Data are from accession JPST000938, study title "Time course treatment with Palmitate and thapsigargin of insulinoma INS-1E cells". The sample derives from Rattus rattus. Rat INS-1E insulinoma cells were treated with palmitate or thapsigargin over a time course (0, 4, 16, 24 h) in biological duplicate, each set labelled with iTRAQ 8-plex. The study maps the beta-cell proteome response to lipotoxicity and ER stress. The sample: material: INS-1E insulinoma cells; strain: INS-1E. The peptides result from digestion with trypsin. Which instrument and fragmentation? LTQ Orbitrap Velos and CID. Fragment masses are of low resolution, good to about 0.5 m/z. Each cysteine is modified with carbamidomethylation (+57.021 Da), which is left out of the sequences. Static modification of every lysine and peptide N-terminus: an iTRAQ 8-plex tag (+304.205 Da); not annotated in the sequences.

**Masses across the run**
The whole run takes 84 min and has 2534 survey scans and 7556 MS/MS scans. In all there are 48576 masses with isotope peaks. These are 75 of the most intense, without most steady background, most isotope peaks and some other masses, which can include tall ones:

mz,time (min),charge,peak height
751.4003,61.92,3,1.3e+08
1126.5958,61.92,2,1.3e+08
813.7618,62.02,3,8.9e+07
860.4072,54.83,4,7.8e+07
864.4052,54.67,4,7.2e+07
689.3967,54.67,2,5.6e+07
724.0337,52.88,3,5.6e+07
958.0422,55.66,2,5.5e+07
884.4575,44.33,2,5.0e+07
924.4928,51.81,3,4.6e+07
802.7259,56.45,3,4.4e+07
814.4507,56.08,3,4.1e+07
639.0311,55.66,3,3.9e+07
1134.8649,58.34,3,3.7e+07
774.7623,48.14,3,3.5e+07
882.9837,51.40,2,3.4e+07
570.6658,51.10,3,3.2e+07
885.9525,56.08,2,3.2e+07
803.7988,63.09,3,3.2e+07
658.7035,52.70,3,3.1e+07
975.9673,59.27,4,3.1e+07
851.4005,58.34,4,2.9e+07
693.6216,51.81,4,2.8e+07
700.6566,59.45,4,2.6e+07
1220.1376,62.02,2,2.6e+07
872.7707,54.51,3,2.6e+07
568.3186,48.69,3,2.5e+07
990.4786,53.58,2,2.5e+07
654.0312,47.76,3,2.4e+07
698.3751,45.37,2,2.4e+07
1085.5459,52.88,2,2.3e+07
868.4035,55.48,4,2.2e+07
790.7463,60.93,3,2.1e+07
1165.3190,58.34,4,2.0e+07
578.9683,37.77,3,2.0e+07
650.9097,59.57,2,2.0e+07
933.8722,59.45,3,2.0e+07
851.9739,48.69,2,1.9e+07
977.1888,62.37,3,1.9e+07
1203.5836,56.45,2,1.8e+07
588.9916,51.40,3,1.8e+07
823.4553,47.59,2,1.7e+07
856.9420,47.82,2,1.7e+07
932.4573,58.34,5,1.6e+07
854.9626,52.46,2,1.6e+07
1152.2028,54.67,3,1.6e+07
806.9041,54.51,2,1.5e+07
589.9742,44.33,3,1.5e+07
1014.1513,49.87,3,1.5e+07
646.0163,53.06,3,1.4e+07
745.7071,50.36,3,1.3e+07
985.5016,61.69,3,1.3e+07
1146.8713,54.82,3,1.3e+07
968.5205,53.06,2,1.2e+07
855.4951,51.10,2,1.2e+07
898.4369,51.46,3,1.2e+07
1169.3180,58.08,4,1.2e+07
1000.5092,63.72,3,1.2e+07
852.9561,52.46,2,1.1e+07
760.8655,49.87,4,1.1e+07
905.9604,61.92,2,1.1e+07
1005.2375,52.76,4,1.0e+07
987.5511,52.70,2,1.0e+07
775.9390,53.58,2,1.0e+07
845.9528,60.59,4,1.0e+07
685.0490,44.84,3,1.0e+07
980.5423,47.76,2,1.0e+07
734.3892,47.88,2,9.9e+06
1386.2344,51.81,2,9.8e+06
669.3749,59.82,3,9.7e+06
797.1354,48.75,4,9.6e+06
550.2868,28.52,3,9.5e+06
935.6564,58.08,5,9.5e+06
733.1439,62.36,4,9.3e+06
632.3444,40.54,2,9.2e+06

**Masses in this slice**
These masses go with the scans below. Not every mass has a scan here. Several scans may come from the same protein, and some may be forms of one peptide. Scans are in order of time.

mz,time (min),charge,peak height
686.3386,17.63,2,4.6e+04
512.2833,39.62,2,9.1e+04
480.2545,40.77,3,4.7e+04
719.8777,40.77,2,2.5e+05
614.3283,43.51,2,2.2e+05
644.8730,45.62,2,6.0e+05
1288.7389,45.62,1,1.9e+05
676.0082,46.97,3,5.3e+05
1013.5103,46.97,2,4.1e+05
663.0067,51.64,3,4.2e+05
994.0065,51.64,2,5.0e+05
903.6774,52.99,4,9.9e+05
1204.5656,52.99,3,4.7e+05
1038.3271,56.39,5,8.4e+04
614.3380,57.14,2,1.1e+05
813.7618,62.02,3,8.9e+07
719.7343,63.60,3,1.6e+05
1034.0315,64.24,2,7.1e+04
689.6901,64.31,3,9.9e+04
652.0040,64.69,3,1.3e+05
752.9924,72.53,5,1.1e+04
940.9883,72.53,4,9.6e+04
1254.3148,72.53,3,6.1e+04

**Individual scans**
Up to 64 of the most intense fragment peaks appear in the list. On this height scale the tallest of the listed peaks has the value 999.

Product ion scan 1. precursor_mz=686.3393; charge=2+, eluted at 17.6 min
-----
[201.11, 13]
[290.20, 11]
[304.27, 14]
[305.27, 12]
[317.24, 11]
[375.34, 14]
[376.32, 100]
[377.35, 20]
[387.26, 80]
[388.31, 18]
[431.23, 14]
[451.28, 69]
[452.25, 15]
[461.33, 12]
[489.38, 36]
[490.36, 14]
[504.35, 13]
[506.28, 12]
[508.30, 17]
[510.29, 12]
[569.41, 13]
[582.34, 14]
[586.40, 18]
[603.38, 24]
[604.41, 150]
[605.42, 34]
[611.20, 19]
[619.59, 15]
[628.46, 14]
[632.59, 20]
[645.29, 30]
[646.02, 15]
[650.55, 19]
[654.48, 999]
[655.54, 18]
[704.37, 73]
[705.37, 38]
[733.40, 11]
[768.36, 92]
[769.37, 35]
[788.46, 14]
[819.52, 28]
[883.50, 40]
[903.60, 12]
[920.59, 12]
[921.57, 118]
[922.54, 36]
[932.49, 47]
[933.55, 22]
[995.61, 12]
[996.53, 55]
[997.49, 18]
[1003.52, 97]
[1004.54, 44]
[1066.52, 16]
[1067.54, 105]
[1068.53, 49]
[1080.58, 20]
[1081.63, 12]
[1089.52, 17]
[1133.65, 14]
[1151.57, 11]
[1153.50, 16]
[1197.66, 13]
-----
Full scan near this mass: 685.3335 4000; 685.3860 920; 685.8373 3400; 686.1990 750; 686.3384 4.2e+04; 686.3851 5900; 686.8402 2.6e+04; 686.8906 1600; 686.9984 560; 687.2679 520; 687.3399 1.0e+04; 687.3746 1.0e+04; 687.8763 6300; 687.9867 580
Best candidate: ALDTTDM[+15.9949]ER, probability 99%
Source protein: SPT6 homolog, histone chaperone and transcription elongation factor (Supt6h, F1LR36, Rattus norvegicus)
Fragment matches: 604.41 -> b3, 921.57 -> b6, 376.32 -> b1, 768.36 -> y6, 451.28 -> y3, 996.53 -> y8, 1068.53 -> b7, 883.50 -> y7, 922.54 -> b6 13C, 489.38 -> b2, 769.37 -> y6 13C, 605.42 -> b3 13C, 377.35 -> b1 13C, 997.49 -> y8 13C, 452.25 -> y3 13C, 490.36 -> b2 13C

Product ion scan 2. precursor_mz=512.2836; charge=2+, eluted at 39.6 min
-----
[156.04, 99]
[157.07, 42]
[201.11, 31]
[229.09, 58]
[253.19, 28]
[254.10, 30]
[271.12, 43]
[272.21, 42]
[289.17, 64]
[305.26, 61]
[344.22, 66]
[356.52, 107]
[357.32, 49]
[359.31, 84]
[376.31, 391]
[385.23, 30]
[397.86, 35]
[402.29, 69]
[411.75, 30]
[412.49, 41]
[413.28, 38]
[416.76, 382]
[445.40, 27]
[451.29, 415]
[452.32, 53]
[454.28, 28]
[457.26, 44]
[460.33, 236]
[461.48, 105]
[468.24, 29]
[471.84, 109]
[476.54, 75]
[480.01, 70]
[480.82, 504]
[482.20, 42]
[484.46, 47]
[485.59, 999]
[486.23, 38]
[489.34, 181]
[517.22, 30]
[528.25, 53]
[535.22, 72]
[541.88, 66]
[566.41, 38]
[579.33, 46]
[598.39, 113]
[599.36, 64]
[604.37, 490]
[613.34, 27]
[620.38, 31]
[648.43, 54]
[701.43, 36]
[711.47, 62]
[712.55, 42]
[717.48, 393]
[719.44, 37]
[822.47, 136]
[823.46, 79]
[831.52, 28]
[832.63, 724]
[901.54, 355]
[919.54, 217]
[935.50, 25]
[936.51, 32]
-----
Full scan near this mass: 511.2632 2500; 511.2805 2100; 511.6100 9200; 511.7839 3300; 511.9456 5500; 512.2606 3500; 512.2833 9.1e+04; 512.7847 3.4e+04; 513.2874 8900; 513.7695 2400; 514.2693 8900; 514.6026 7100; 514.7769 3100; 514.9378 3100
Best candidate: no peptide assigned

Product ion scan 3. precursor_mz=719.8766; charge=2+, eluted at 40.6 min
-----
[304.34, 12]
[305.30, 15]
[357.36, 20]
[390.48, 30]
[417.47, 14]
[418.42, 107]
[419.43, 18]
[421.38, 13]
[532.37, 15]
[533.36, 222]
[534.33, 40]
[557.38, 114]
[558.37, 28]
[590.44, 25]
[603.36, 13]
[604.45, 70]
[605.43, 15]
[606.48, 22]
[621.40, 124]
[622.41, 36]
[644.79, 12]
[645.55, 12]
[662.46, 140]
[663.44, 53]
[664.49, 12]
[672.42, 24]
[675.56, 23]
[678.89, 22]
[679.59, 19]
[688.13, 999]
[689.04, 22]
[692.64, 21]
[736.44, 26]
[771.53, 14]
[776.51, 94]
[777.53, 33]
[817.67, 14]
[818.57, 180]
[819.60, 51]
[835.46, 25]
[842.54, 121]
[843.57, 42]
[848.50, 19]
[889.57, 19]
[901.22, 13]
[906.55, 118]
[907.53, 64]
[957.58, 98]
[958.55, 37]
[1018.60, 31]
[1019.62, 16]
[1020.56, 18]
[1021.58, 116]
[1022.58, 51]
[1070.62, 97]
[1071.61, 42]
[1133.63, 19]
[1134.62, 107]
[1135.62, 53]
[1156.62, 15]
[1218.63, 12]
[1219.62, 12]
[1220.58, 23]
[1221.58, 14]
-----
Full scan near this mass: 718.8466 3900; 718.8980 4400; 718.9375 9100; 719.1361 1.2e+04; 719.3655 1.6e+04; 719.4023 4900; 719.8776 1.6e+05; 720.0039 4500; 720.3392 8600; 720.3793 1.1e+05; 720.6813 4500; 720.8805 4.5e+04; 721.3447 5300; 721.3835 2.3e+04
Best candidate: IDAVDAEM[+15.9949]VR, probability 99%
Source protein: Mitochondrial-processing peptidase subunit beta (Pmpcb, Q03346, Rattus norvegicus)
Fragment matches: 533.36 -> b2 or y4-NH3, 818.57 -> b5, 621.40 -> y5, 906.55 -> y8, 1021.58 -> y9, 418.42 -> b1, 604.45 -> b3, 907.53 -> y8 13C, 819.60 -> b5 13C, 1022.58 -> y9 13C, 622.41 -> y5 13C, 1018.60 -> b7, 390.48 -> a1, 736.44 -> y6, 835.46 -> y7, 675.56 -> a4, 419.43 -> b1 13C, 1019.62 -> b7 13C, 605.43 -> b3 13C

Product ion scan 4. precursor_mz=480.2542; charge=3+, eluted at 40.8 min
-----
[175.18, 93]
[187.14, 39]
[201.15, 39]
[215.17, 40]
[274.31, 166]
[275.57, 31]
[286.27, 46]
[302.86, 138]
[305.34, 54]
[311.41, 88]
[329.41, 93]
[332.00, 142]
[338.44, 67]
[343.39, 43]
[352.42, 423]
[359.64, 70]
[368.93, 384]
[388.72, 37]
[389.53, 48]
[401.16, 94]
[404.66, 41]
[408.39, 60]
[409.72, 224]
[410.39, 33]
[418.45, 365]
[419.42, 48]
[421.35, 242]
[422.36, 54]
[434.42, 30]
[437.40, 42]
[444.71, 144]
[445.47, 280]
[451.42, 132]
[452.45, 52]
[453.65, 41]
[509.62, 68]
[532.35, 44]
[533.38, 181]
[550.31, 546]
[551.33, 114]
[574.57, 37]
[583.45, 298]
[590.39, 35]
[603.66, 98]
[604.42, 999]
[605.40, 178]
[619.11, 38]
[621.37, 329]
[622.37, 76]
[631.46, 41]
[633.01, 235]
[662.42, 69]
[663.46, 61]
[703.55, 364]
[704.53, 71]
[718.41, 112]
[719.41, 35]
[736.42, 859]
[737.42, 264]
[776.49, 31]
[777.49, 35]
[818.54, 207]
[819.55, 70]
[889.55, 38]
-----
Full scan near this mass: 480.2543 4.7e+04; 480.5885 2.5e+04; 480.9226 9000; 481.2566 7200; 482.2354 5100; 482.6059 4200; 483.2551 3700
The same neutral mass as scan 3, in a different charge state and at about the same time. Shared peaks include that scan's b3, b5, y5 and y6.
Best candidate: IDAVDAEM[+15.9949]VR, probability 99%
Source protein: Mitochondrial-processing peptidase subunit beta (Pmpcb, Q03346, Rattus norvegicus)
Fragment matches: 604.42 -> b3, 736.42 -> y6, 550.31 -> y4, 352.42 -> b4^2, 368.93 -> y6^2, 418.45 -> y7^2 or b1, 703.55 -> b4, 621.37 -> y5, 583.45 -> b8^2, 445.47 -> b6^2, 737.42 -> y6 13C, 421.35 -> y3, 633.01 -> b9^2, 409.72 -> b5^2 or y7-NH3^2, 818.54 -> b5, 533.38 -> b2, 605.40 -> b3 13C, 274.31 -> y2, 551.33 -> y4 13C, 718.41 -> y6-H2O, 175.18 -> y1, 311.41 -> y5^2, 622.37 -> y5 13C, 704.53 -> b4 13C, 819.55 -> b5 13C, 422.36 -> y3 13C, 532.35 -> y4-H2O, 889.55 -> b6

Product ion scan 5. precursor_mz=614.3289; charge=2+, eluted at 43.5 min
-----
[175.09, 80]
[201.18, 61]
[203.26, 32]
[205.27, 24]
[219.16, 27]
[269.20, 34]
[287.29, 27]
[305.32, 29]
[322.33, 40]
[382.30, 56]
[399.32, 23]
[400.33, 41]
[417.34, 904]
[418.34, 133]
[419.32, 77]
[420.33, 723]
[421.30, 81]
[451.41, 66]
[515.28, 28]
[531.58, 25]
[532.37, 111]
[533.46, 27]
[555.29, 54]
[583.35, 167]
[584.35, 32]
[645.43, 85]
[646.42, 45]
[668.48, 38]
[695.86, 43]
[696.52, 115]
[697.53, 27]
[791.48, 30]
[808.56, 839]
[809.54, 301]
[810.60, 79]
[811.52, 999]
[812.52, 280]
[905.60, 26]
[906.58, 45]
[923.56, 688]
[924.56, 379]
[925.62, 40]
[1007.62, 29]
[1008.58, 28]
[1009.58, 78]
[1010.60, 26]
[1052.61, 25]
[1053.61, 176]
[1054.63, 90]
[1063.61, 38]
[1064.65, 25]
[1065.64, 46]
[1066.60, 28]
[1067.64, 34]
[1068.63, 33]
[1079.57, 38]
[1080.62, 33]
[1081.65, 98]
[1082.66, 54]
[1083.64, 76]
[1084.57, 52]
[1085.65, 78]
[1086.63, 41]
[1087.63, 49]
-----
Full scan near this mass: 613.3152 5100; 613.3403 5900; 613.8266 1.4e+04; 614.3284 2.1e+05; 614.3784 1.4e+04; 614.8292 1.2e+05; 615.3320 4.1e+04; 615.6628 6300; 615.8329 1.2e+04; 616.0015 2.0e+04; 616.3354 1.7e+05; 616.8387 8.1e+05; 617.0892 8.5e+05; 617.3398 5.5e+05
Best candidate: DYLDLER, probability 99%
Source protein: HEXIM P-TEFb complex subunit 2 (Hexim2, A6HJQ2, Rattus norvegicus)
Fragment matches: 811.52 -> b4, 417.34 -> y3, 808.56 -> y6, 420.33 -> b1, 809.54 -> y6 13C, 812.52 -> b4 13C, 1053.61 -> b6, 583.35 -> b2, 418.34 -> y3 13C, 696.52 -> b3, 532.37 -> y4, 1054.63 -> b6 13C, 645.43 -> y5, 421.30 -> b1 13C, 175.09 -> y1, 906.58 -> b5-H2O, 646.42 -> y5 13C, 400.33 -> y3-NH3, 668.48 -> a3, 584.35 -> b2 13C, 791.48 -> y6-NH3, 515.28 -> y4-NH3, 287.29 -> y2-NH3, 533.46 -> y4 13C, 697.53 -> b3 13C, 399.32 -> y3-H2O

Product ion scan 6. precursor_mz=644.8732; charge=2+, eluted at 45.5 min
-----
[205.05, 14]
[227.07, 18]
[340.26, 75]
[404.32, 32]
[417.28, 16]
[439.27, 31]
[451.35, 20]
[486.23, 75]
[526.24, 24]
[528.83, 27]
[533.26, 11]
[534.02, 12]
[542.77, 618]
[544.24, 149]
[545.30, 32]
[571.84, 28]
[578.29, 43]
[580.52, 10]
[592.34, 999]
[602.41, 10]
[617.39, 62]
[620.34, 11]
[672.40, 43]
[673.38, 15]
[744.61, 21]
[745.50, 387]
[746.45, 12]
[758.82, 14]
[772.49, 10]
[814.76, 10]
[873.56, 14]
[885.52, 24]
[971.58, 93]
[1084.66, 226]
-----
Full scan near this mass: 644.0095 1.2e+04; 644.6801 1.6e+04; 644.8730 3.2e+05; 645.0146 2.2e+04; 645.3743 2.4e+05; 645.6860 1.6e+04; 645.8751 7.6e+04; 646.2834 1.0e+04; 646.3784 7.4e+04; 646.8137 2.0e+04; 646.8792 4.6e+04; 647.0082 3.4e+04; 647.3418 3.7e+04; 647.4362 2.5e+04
Best candidate: VNVQPELVS, probability 99%
Source protein: Geranylgeranyl transferase type-2 subunit beta (Rabggtb, Q08603, Rattus norvegicus)
Fragment matches: 745.50 -> b4, 1084.66 -> b7, 544.24 -> y5, 971.58 -> b6, 617.39 -> b3, 672.40 -> y6, 545.30 -> y5 13C, 404.32 -> b1, 526.24 -> y5-H2O, 885.52 -> y8, 673.38 -> y6 13C, 746.45 -> b4 13C

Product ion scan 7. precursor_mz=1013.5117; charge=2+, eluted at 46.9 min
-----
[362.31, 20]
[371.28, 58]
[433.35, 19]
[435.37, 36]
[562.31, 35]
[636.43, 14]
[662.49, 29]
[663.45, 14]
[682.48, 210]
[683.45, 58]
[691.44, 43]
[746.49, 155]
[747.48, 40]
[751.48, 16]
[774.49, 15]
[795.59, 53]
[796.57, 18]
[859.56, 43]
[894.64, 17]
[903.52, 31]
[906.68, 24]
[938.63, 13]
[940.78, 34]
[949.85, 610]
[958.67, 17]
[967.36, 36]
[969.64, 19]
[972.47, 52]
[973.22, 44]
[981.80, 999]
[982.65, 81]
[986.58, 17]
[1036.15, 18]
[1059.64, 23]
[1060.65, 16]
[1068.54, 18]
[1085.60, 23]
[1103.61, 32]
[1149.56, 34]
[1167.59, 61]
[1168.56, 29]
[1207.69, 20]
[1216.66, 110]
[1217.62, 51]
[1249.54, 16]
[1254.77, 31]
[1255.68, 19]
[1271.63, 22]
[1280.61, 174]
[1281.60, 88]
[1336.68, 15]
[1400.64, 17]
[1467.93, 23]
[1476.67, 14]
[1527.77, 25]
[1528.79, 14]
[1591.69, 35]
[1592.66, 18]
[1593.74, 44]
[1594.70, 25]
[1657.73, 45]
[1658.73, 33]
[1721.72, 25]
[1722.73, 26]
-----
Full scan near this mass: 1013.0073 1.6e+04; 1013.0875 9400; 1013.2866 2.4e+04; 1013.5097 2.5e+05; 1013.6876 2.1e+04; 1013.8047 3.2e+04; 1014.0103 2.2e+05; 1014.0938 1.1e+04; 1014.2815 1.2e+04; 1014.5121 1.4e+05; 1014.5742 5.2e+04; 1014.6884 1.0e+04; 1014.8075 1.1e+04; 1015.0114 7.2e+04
Best candidate: GAEEM[+15.9949]ETVIPVDIM[+15.9949]R, probability 99%
Source protein: Parkinson disease protein 7 homolog (Park7, O88767, Rattus norvegicus)
Fragment matches: 1280.61 -> b9, 746.49 -> y6, 1281.60 -> b9 13C, 1167.59 -> b8, 1593.74 -> y13, 859.56 -> y7, 691.44 -> b4, 747.48 -> y6 13C, 435.37 -> y3, 967.36 -> b6, 562.31 -> b3, 1591.69 -> b12, 1149.56 -> b8-H2O, 1168.56 -> b8 13C, 1594.70 -> y13 13C, 1059.64 -> y9, 1068.54 -> b7, 1592.66 -> b12 13C, 1060.65 -> y9 13C

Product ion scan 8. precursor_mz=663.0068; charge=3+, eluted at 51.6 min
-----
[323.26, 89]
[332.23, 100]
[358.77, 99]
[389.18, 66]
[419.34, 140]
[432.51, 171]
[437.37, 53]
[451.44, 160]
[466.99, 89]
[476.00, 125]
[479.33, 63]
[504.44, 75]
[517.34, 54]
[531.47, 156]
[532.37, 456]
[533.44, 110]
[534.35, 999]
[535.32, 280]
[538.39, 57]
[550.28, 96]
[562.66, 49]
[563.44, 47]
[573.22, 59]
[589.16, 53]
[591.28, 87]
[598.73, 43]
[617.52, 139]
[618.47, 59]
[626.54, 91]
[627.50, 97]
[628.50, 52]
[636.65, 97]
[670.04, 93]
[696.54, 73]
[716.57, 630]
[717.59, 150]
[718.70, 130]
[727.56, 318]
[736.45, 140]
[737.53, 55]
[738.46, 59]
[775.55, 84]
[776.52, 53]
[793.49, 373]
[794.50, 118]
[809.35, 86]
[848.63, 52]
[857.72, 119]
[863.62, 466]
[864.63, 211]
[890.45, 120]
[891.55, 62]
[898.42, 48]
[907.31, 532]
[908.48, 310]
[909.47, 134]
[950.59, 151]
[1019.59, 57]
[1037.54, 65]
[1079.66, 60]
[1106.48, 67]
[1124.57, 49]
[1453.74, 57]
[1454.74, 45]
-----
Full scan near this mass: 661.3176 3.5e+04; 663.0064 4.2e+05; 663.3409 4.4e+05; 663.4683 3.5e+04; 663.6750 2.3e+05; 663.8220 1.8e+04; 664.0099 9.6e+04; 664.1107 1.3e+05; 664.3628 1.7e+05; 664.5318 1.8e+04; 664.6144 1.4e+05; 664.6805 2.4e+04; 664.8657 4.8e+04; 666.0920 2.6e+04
Best candidate: NLIAFSEDGSDPYVR, probability 99%
Source protein: Extended synaptotagmin 2 (Esyt2, A0ABK0L8J3, Rattus norvegicus)
Fragment matches: 534.35 -> y4, 716.57 -> b4, 907.31 -> b14^2, 863.62 -> b5, 532.37 -> b2, 793.49 -> y7, 727.56 -> b11^2, 535.32 -> y4 13C, 864.63 -> b5 13C, 432.51 -> b5^2, 531.47 -> b7-H2O^2, 950.59 -> b6, 717.59 -> b4 13C, 736.45 -> y6, 419.34 -> b1, 617.52 -> a3 or b9-H2O^2, 476.00 -> b6^2, 890.45 -> y8-H2O, 857.72 -> b13^2, 794.50 -> y7 13C, 533.44 -> b2 13C, 358.77 -> b4^2, 636.65 -> y11^2, 627.50 -> b3-H2O or y11-H2O^2, 670.04 -> b10^2, 626.54 -> b9^2, 323.26 -> b3^2, 504.44 -> a2, 1106.48 -> y10-H2O, 1037.54 -> y9, 891.55 -> y8-H2O 13C, 1079.66 -> b7, 1453.74 -> b11, 1019.59 -> y9-H2O, 737.53 -> y6 13C, 517.34 -> y4-NH3, 437.37 -> y3, 848.63 -> b13-H2O^2, 1124.57 -> y10, 1454.74 -> b11 13C

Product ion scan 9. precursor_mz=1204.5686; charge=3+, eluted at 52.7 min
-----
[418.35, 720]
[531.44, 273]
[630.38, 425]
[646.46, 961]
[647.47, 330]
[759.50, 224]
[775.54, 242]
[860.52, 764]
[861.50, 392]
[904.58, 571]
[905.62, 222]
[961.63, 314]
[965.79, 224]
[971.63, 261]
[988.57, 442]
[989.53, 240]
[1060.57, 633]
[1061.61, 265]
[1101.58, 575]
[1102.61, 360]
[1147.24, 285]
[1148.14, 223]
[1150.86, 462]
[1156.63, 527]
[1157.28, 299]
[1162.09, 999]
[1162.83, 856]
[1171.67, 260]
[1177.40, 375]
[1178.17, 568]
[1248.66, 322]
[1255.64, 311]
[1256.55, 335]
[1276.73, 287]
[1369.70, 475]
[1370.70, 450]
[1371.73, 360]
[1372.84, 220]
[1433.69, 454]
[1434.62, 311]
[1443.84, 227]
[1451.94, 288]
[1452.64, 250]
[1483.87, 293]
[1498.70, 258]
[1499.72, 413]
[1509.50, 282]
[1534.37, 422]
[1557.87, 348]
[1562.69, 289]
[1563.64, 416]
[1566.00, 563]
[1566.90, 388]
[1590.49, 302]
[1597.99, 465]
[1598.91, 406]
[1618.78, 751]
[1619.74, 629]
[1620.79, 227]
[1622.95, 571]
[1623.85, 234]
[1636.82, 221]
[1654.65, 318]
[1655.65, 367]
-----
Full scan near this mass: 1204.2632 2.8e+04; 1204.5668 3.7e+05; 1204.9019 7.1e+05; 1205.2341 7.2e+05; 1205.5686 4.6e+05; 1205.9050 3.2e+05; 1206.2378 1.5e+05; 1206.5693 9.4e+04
Best candidate: IIDEEGVESINDM[+15.9949]FHENAM[+15.9949]LQTENNNLR, probability 99%
Source protein: Kinesin-like protein KIF21A (Kif21a, D3ZCG2, Rattus norvegicus)
Fragment matches: 646.46 -> b3, 860.52 -> y7, 1618.78 -> b12, 418.35 -> b1, 1060.57 -> b7, 1619.74 -> b12 13C, 1101.58 -> y9, 904.58 -> b5, 1597.99 -> y27^2, 1433.69 -> y12, 988.57 -> y8, 630.38 -> y5, 861.50 -> y7 13C, 1102.61 -> y9 13C, 1256.55 -> b19^2, 647.47 -> b3 13C, 1248.66 -> y10, 961.63 -> b6, 1434.62 -> y12 13C, 1483.87 -> y25^2, 1562.69 -> y13, 1276.73 -> b9 or y21^2, 1147.24 -> b17^2, 531.44 -> b2, 1061.61 -> b7 13C, 1171.67 -> b8-H2O, 775.54 -> b4, 989.53 -> y8 13C, 759.50 -> y6, 905.62 -> b5 13C

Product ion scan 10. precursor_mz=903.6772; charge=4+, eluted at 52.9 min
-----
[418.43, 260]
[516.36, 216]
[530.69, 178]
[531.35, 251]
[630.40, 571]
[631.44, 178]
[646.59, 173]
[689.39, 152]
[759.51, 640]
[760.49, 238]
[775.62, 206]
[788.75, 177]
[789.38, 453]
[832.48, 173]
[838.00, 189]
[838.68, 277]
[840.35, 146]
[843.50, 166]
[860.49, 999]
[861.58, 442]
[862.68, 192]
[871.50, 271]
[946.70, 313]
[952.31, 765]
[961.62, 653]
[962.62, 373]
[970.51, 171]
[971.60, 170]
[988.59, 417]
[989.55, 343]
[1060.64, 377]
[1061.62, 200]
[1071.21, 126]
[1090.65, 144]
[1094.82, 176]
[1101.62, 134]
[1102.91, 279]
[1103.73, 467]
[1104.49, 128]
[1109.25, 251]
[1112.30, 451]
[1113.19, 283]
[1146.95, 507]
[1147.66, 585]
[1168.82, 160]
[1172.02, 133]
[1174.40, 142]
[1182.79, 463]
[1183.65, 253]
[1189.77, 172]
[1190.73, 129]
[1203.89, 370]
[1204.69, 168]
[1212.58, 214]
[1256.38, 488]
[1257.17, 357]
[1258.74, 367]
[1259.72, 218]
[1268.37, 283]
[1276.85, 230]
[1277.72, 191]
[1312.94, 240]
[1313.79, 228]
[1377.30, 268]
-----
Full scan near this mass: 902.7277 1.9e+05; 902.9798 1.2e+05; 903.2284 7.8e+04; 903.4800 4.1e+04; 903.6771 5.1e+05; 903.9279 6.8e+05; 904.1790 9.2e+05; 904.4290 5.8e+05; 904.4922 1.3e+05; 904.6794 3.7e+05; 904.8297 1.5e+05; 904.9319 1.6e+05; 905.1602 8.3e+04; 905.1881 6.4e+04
Same neutral mass as scan 9, in a different charge state and at about the same time. Recurring here: scan 9's b7, b17^2, b19^2, y5, y6, y7, y8 and y9.
Best candidate: IIDEEGVESINDM[+15.9949]FHENAM[+15.9949]LQTENNNLR, probability 99%
Source protein: Kinesin-like protein KIF21A (Kif21a, D3ZCG2, Rattus norvegicus)
Fragment matches: 860.49 -> y7, 961.62 -> b6, 759.51 -> y6, 630.40 -> y5, 1146.95 -> b17^2, 1256.38 -> b19^2, 1182.79 -> b18^2, 1112.30 -> y18^2, 861.58 -> y7 13C, 988.59 -> y8, 1060.64 -> b7, 962.62 -> b6 13C, 1258.74 -> b9-H2O, 946.70 -> y24^3, 418.43 -> b1, 1312.94 -> b20^2, 760.49 -> y6 13C, 1276.85 -> y21^2 or b9, 1259.72 -> b9-H2O 13C, 516.36 -> y4, 775.62 -> b4, 1061.62 -> b7 13C, 631.44 -> y5 13C, 646.59 -> b3, 1189.77 -> b8, 970.51 -> y8-H2O, 843.50 -> y7-NH3, 1168.82 -> y19^2, 1101.62 -> y9, 1190.73 -> b8 13C

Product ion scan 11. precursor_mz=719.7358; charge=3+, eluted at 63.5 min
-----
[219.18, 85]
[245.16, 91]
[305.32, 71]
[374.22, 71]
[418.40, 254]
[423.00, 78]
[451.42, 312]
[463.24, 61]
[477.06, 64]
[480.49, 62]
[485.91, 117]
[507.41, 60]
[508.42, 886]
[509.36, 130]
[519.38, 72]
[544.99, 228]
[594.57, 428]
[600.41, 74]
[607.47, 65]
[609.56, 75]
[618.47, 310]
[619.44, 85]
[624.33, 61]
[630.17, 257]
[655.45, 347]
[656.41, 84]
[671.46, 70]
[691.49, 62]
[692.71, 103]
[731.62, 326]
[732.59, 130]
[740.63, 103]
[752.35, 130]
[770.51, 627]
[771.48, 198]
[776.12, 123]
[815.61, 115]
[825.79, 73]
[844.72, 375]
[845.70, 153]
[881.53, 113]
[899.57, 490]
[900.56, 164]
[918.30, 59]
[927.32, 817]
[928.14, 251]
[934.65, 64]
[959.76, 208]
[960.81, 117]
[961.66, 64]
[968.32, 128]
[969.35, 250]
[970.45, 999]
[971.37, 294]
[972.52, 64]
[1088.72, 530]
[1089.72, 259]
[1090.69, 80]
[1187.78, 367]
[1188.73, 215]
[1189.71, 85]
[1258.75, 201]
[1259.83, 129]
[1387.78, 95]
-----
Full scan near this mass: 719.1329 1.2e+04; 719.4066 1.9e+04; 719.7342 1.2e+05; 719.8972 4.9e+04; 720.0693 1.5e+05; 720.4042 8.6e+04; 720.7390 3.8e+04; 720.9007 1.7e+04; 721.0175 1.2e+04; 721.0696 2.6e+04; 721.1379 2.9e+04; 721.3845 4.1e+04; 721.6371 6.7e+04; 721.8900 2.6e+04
Best candidate: ITVLLDEVAEDM[+15.9949]GK, probability 99%
Source protein: Paracaspase (Malt1, D4A980, Rattus norvegicus)
Fragment matches: 970.45 -> y6, 508.42 -> y2, 770.51 -> y4, 1088.72 -> b7, 899.57 -> y5, 594.57 -> b8^2, 844.72 -> b5, 1187.78 -> b8, 655.45 -> y3, 731.62 -> b4, 451.42 -> y1, 618.47 -> b3, 971.37 -> y6 13C, 1089.72 -> b7 13C, 630.17 -> b9^2, 418.40 -> b1, 544.99 -> b7^2, 1188.73 -> b8 13C, 959.76 -> b6, 1258.75 -> b9, 771.48 -> y4 13C, 900.56 -> y5 13C, 845.70 -> b5 13C, 732.59 -> b4 13C, 509.36 -> y2 13C, 752.35 -> b11^2 or y4-H2O, 1259.83 -> b9 13C, 960.81 -> b6 13C, 485.91 -> y6^2, 881.53 -> y5-H2O, 1387.78 -> b10, 619.44 -> b3 13C, 656.41 -> y3 13C, 423.00 -> b5^2, 825.79 -> b12^2, 519.38 -> b2, 480.49 -> b6^2

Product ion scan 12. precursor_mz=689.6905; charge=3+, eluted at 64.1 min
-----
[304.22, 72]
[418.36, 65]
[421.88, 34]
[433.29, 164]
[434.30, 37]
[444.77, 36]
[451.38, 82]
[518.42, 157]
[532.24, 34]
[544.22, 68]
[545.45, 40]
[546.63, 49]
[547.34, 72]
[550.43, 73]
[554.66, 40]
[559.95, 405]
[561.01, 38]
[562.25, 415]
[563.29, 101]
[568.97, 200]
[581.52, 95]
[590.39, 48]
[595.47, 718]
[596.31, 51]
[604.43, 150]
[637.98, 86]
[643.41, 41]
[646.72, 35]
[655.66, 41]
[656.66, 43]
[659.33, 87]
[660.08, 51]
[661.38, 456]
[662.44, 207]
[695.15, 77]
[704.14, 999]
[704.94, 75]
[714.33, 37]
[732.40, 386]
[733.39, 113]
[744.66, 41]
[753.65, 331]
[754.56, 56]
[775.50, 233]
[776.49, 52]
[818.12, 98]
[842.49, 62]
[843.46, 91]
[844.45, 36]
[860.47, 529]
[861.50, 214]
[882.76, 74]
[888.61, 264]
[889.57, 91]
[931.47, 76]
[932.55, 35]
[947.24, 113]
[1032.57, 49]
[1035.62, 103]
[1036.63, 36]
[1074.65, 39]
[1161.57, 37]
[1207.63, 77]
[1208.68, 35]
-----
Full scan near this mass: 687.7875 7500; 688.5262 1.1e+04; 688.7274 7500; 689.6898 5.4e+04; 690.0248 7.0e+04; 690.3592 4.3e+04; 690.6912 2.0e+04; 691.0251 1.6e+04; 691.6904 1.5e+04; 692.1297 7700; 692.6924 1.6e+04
Best candidate: IEEVLM[+15.9949]TAQAVEEER, probability 99%
Source protein: Rho guanine nucleotide exchange factor 12 (Arhgef12, Q5BMA6, Rattus norvegicus)
Fragment matches: 704.14 -> b10^2, 595.47 -> b8-H2O^2, 860.47 -> y7, 661.38 -> y5, 562.25 -> y4, 559.95 -> b7-H2O^2, 732.40 -> y6, 753.65 -> b11^2, 888.61 -> b5, 775.50 -> b4, 861.50 -> y7 13C, 662.44 -> y5 13C, 568.97 -> b7^2, 433.29 -> y3, 518.42 -> b6^2, 604.43 -> b8^2, 947.24 -> b14^2, 733.39 -> y6 13C, 1035.62 -> b6, 563.29 -> y4 13C, 818.12 -> b12^2, 581.52 -> y10-H2O^2, 889.57 -> b5 13C, 843.46 -> y7-NH3, 659.33 -> b9-H2O^2 or b3-NH3, 637.98 -> y11-H2O^2, 1207.63 -> b8, 931.47 -> y8, 547.34 -> b2, 304.22 -> y2, 544.22 -> y4-H2O, 418.36 -> b1, 842.49 -> y7-H2O, 776.49 -> b4 13C, 1032.57 -> y9, 590.39 -> y10^2, 643.41 -> y5-H2O, 714.33 -> y6-H2O, 434.30 -> y3 13C, 1161.57 -> y10-H2O, 844.45 -> y7-NH3 13C, 1036.63 -> b6 13C, 932.55 -> y8 13C, 1208.68 -> b8 13C

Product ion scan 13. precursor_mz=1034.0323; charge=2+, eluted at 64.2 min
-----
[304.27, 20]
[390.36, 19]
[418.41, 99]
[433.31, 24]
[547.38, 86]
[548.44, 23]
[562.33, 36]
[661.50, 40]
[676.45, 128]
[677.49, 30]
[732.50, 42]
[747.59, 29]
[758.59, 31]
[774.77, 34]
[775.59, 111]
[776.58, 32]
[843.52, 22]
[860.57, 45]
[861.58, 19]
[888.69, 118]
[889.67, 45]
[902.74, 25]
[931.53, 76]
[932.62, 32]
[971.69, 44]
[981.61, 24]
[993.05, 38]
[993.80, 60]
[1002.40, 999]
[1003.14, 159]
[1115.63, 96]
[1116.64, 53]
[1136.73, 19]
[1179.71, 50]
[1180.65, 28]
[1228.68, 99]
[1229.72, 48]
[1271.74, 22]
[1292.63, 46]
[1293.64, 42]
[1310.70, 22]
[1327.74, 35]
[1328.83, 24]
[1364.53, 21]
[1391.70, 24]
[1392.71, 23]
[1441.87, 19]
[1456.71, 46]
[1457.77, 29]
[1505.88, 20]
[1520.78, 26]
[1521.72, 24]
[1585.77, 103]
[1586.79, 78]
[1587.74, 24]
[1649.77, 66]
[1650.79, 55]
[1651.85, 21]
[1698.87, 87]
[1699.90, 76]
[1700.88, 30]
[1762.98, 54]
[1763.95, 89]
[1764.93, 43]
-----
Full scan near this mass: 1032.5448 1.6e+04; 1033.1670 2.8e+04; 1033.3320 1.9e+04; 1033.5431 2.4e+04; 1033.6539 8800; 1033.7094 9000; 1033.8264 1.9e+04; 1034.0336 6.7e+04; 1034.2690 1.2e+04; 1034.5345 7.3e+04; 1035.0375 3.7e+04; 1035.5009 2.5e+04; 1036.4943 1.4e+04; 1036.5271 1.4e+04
The same neutral mass as scan 12, in a different charge state and at about the same time. The peaks in common include that scan's b4, b5, y2, y3, y4, y5, y6 and y8.
Best candidate: IEEVLM[+15.9949]TAQAVEEER, probability 99%
Source protein: Rho guanine nucleotide exchange factor 12 (Arhgef12, Q5BMA6, Rattus norvegicus)
Fragment matches: 676.45 -> b3, 888.69 -> b5, 775.59 -> b4, 418.41 -> b1, 1763.95 -> b13, 547.38 -> b2, 931.53 -> y8, 1649.77 -> y14, 1650.79 -> y14 13C, 1292.63 -> y11, 889.67 -> b5 13C, 1764.93 -> b13 13C, 732.50 -> y6, 1293.64 -> y11 13C, 661.50 -> y5, 562.33 -> y4, 932.62 -> y8 13C, 776.58 -> b4 13C, 677.49 -> b3 13C, 747.59 -> a4, 1520.78 -> y13, 1521.72 -> y13 13C, 1391.70 -> y12, 433.31 -> y3, 1392.71 -> y12 13C, 548.44 -> b2 13C, 843.52 -> y7-NH3, 304.27 -> y2, 1505.88 -> b11, 390.36 -> a1, 1136.73 -> b7

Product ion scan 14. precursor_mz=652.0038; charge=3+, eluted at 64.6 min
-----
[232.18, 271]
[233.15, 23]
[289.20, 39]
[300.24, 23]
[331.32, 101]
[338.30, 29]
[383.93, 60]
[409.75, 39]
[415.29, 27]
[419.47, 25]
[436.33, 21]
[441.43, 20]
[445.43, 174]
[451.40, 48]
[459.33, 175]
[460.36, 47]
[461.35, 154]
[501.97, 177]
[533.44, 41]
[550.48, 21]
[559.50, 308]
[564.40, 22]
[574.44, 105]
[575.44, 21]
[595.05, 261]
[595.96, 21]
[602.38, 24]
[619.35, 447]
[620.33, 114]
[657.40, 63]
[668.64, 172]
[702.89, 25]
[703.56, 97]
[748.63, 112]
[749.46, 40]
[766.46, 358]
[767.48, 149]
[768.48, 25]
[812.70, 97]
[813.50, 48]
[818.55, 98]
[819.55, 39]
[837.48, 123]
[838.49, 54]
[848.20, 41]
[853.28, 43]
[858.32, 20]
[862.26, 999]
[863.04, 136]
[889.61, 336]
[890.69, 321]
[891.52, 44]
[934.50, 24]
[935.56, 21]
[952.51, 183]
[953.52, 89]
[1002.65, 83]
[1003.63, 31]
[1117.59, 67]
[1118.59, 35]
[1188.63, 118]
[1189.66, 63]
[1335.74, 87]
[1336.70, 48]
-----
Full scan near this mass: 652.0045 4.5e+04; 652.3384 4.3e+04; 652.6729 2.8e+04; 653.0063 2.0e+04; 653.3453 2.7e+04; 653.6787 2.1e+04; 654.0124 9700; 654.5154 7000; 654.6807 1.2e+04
Best candidate: GVLEDALDAFCQVGR, probability 99%
Source protein: Solute carrier family 35 member F6 (Slc35f6, Q5RKH7, Rattus norvegicus)
Fragment matches: 862.26 -> b13^2, 619.35 -> y5, 766.46 -> y6, 889.61 -> b6, 559.50 -> b8^2, 232.18 -> y2, 595.05 -> b9^2, 952.51 -> y8, 501.97 -> b7^2, 459.33 -> y4, 445.43 -> b6^2, 668.64 -> b10^2, 461.35 -> b2, 767.48 -> y6 13C, 837.48 -> y7, 1188.63 -> b9, 620.33 -> y5 13C, 748.63 -> b11^2, 574.44 -> b3, 331.32 -> y3, 818.55 -> b5, 812.70 -> b12^2, 703.56 -> b4, 953.52 -> y8 13C, 1335.74 -> b10, 1002.65 -> b7, 1117.59 -> b8, 1189.66 -> b9 13C, 383.93 -> y6^2, 838.49 -> y7 13C, 1336.70 -> b10 13C, 460.36 -> y4 13C, 533.44 -> y9^2, 819.55 -> b5 13C, 1003.63 -> b7 13C, 419.47 -> y7^2, 934.50 -> y8-H2O, 602.38 -> y5-NH3, 575.44 -> b3 13C, 550.48 -> b8-H2O^2, 441.43 -> y4-H2O

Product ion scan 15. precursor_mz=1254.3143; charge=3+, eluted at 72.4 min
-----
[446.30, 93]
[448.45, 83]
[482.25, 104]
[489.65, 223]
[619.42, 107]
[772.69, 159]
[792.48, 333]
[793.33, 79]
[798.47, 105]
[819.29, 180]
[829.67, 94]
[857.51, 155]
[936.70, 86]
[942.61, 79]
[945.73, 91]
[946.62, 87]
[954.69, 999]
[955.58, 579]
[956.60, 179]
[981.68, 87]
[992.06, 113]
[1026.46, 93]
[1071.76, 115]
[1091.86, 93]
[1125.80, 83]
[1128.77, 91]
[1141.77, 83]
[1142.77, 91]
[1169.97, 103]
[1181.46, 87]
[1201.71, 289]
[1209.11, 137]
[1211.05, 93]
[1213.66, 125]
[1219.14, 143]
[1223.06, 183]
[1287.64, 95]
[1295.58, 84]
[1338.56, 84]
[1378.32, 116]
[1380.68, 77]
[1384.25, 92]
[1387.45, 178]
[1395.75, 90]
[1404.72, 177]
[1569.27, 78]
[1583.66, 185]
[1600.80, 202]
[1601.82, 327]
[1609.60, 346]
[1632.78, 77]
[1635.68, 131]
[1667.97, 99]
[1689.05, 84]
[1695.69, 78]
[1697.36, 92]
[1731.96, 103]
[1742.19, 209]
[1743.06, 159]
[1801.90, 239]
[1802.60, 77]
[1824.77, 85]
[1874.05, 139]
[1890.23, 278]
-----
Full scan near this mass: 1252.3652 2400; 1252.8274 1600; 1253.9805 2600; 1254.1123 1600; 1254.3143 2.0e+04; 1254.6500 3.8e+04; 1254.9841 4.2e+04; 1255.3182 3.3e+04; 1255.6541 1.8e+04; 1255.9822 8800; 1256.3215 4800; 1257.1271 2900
Best candidate: AATAPLLEAVDNLSAFASNPEFSSVPAQISPEGR, probability 90%
Source protein: Talin 1 (Tln1, G3V852, Rattus norvegicus)
Fragment matches: 954.69 -> y9, 955.58 -> y9 13C, 792.48 -> b13^2, 1801.90 -> y17, 1742.19 -> b15, 1600.80 -> y15, 1404.72 -> b25^2, 1743.06 -> b15 13C, 857.51 -> y8, 1071.76 -> b8, 619.42 -> b4, 829.67 -> b6, 1142.77 -> b9, 942.61 -> b7

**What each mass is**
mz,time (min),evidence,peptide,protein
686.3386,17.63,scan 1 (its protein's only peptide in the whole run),ALDTTDM[+15.9949]ER,Supt6h (rests on one peptide)
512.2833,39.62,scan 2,unknown,-
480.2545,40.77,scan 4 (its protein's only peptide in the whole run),IDAVDAEM[+15.9949]VR,Pmpcb (rests on one peptide)
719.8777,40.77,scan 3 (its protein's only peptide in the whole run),IDAVDAEM[+15.9949]VR,Pmpcb (rests on one peptide)
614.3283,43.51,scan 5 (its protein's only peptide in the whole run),DYLDLER,Hexim2 (rests on one peptide)
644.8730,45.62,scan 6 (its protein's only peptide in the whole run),VNVQPELVS,Rabggtb (rests on one peptide)
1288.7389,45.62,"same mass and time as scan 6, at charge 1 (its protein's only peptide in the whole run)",VNVQPELVS,Rabggtb (rests on one peptide)
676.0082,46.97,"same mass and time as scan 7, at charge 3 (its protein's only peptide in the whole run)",GAEEM[+15.9949]ETVIPVDIM[+15.9949]R,Park7 (rests on one peptide)
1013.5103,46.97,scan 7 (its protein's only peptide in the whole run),GAEEM[+15.9949]ETVIPVDIM[+15.9949]R,Park7 (rests on one peptide)
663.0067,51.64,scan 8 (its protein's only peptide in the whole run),NLIAFSEDGSDPYVR,Esyt2 (rests on one peptide)
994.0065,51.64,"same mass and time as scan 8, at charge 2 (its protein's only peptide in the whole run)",NLIAFSEDGSDPYVR,Esyt2 (rests on one peptide)
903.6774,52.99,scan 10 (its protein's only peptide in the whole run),IIDEEGVESINDM[+15.9949]FHENAM[+15.9949]LQTENNNLR,Kif21a (rests on one peptide)
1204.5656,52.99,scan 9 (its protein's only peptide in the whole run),IIDEEGVESINDM[+15.9949]FHENAM[+15.9949]LQTENNNLR,Kif21a (rests on one peptide)
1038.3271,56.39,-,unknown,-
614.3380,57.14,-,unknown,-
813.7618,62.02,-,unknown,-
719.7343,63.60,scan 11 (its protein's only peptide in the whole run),ITVLLDEVAEDM[+15.9949]GK,Malt1 (rests on one peptide)
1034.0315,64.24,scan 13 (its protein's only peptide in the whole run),IEEVLM[+15.9949]TAQAVEEER,Arhgef12 (rests on one peptide)
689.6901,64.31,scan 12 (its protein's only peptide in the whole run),IEEVLM[+15.9949]TAQAVEEER,Arhgef12 (rests on one peptide)
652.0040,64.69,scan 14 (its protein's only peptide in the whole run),GVLEDALDAFCQVGR,Slc35f6 (rests on one peptide)
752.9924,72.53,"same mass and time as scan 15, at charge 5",AATAPLLEAVDNLSAFASNPEFSSVPAQISPEGR,Tln1
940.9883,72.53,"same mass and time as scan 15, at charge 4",AATAPLLEAVDNLSAFASNPEFSSVPAQISPEGR,Tln1
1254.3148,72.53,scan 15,AATAPLLEAVDNLSAFASNPEFSSVPAQISPEGR,Tln1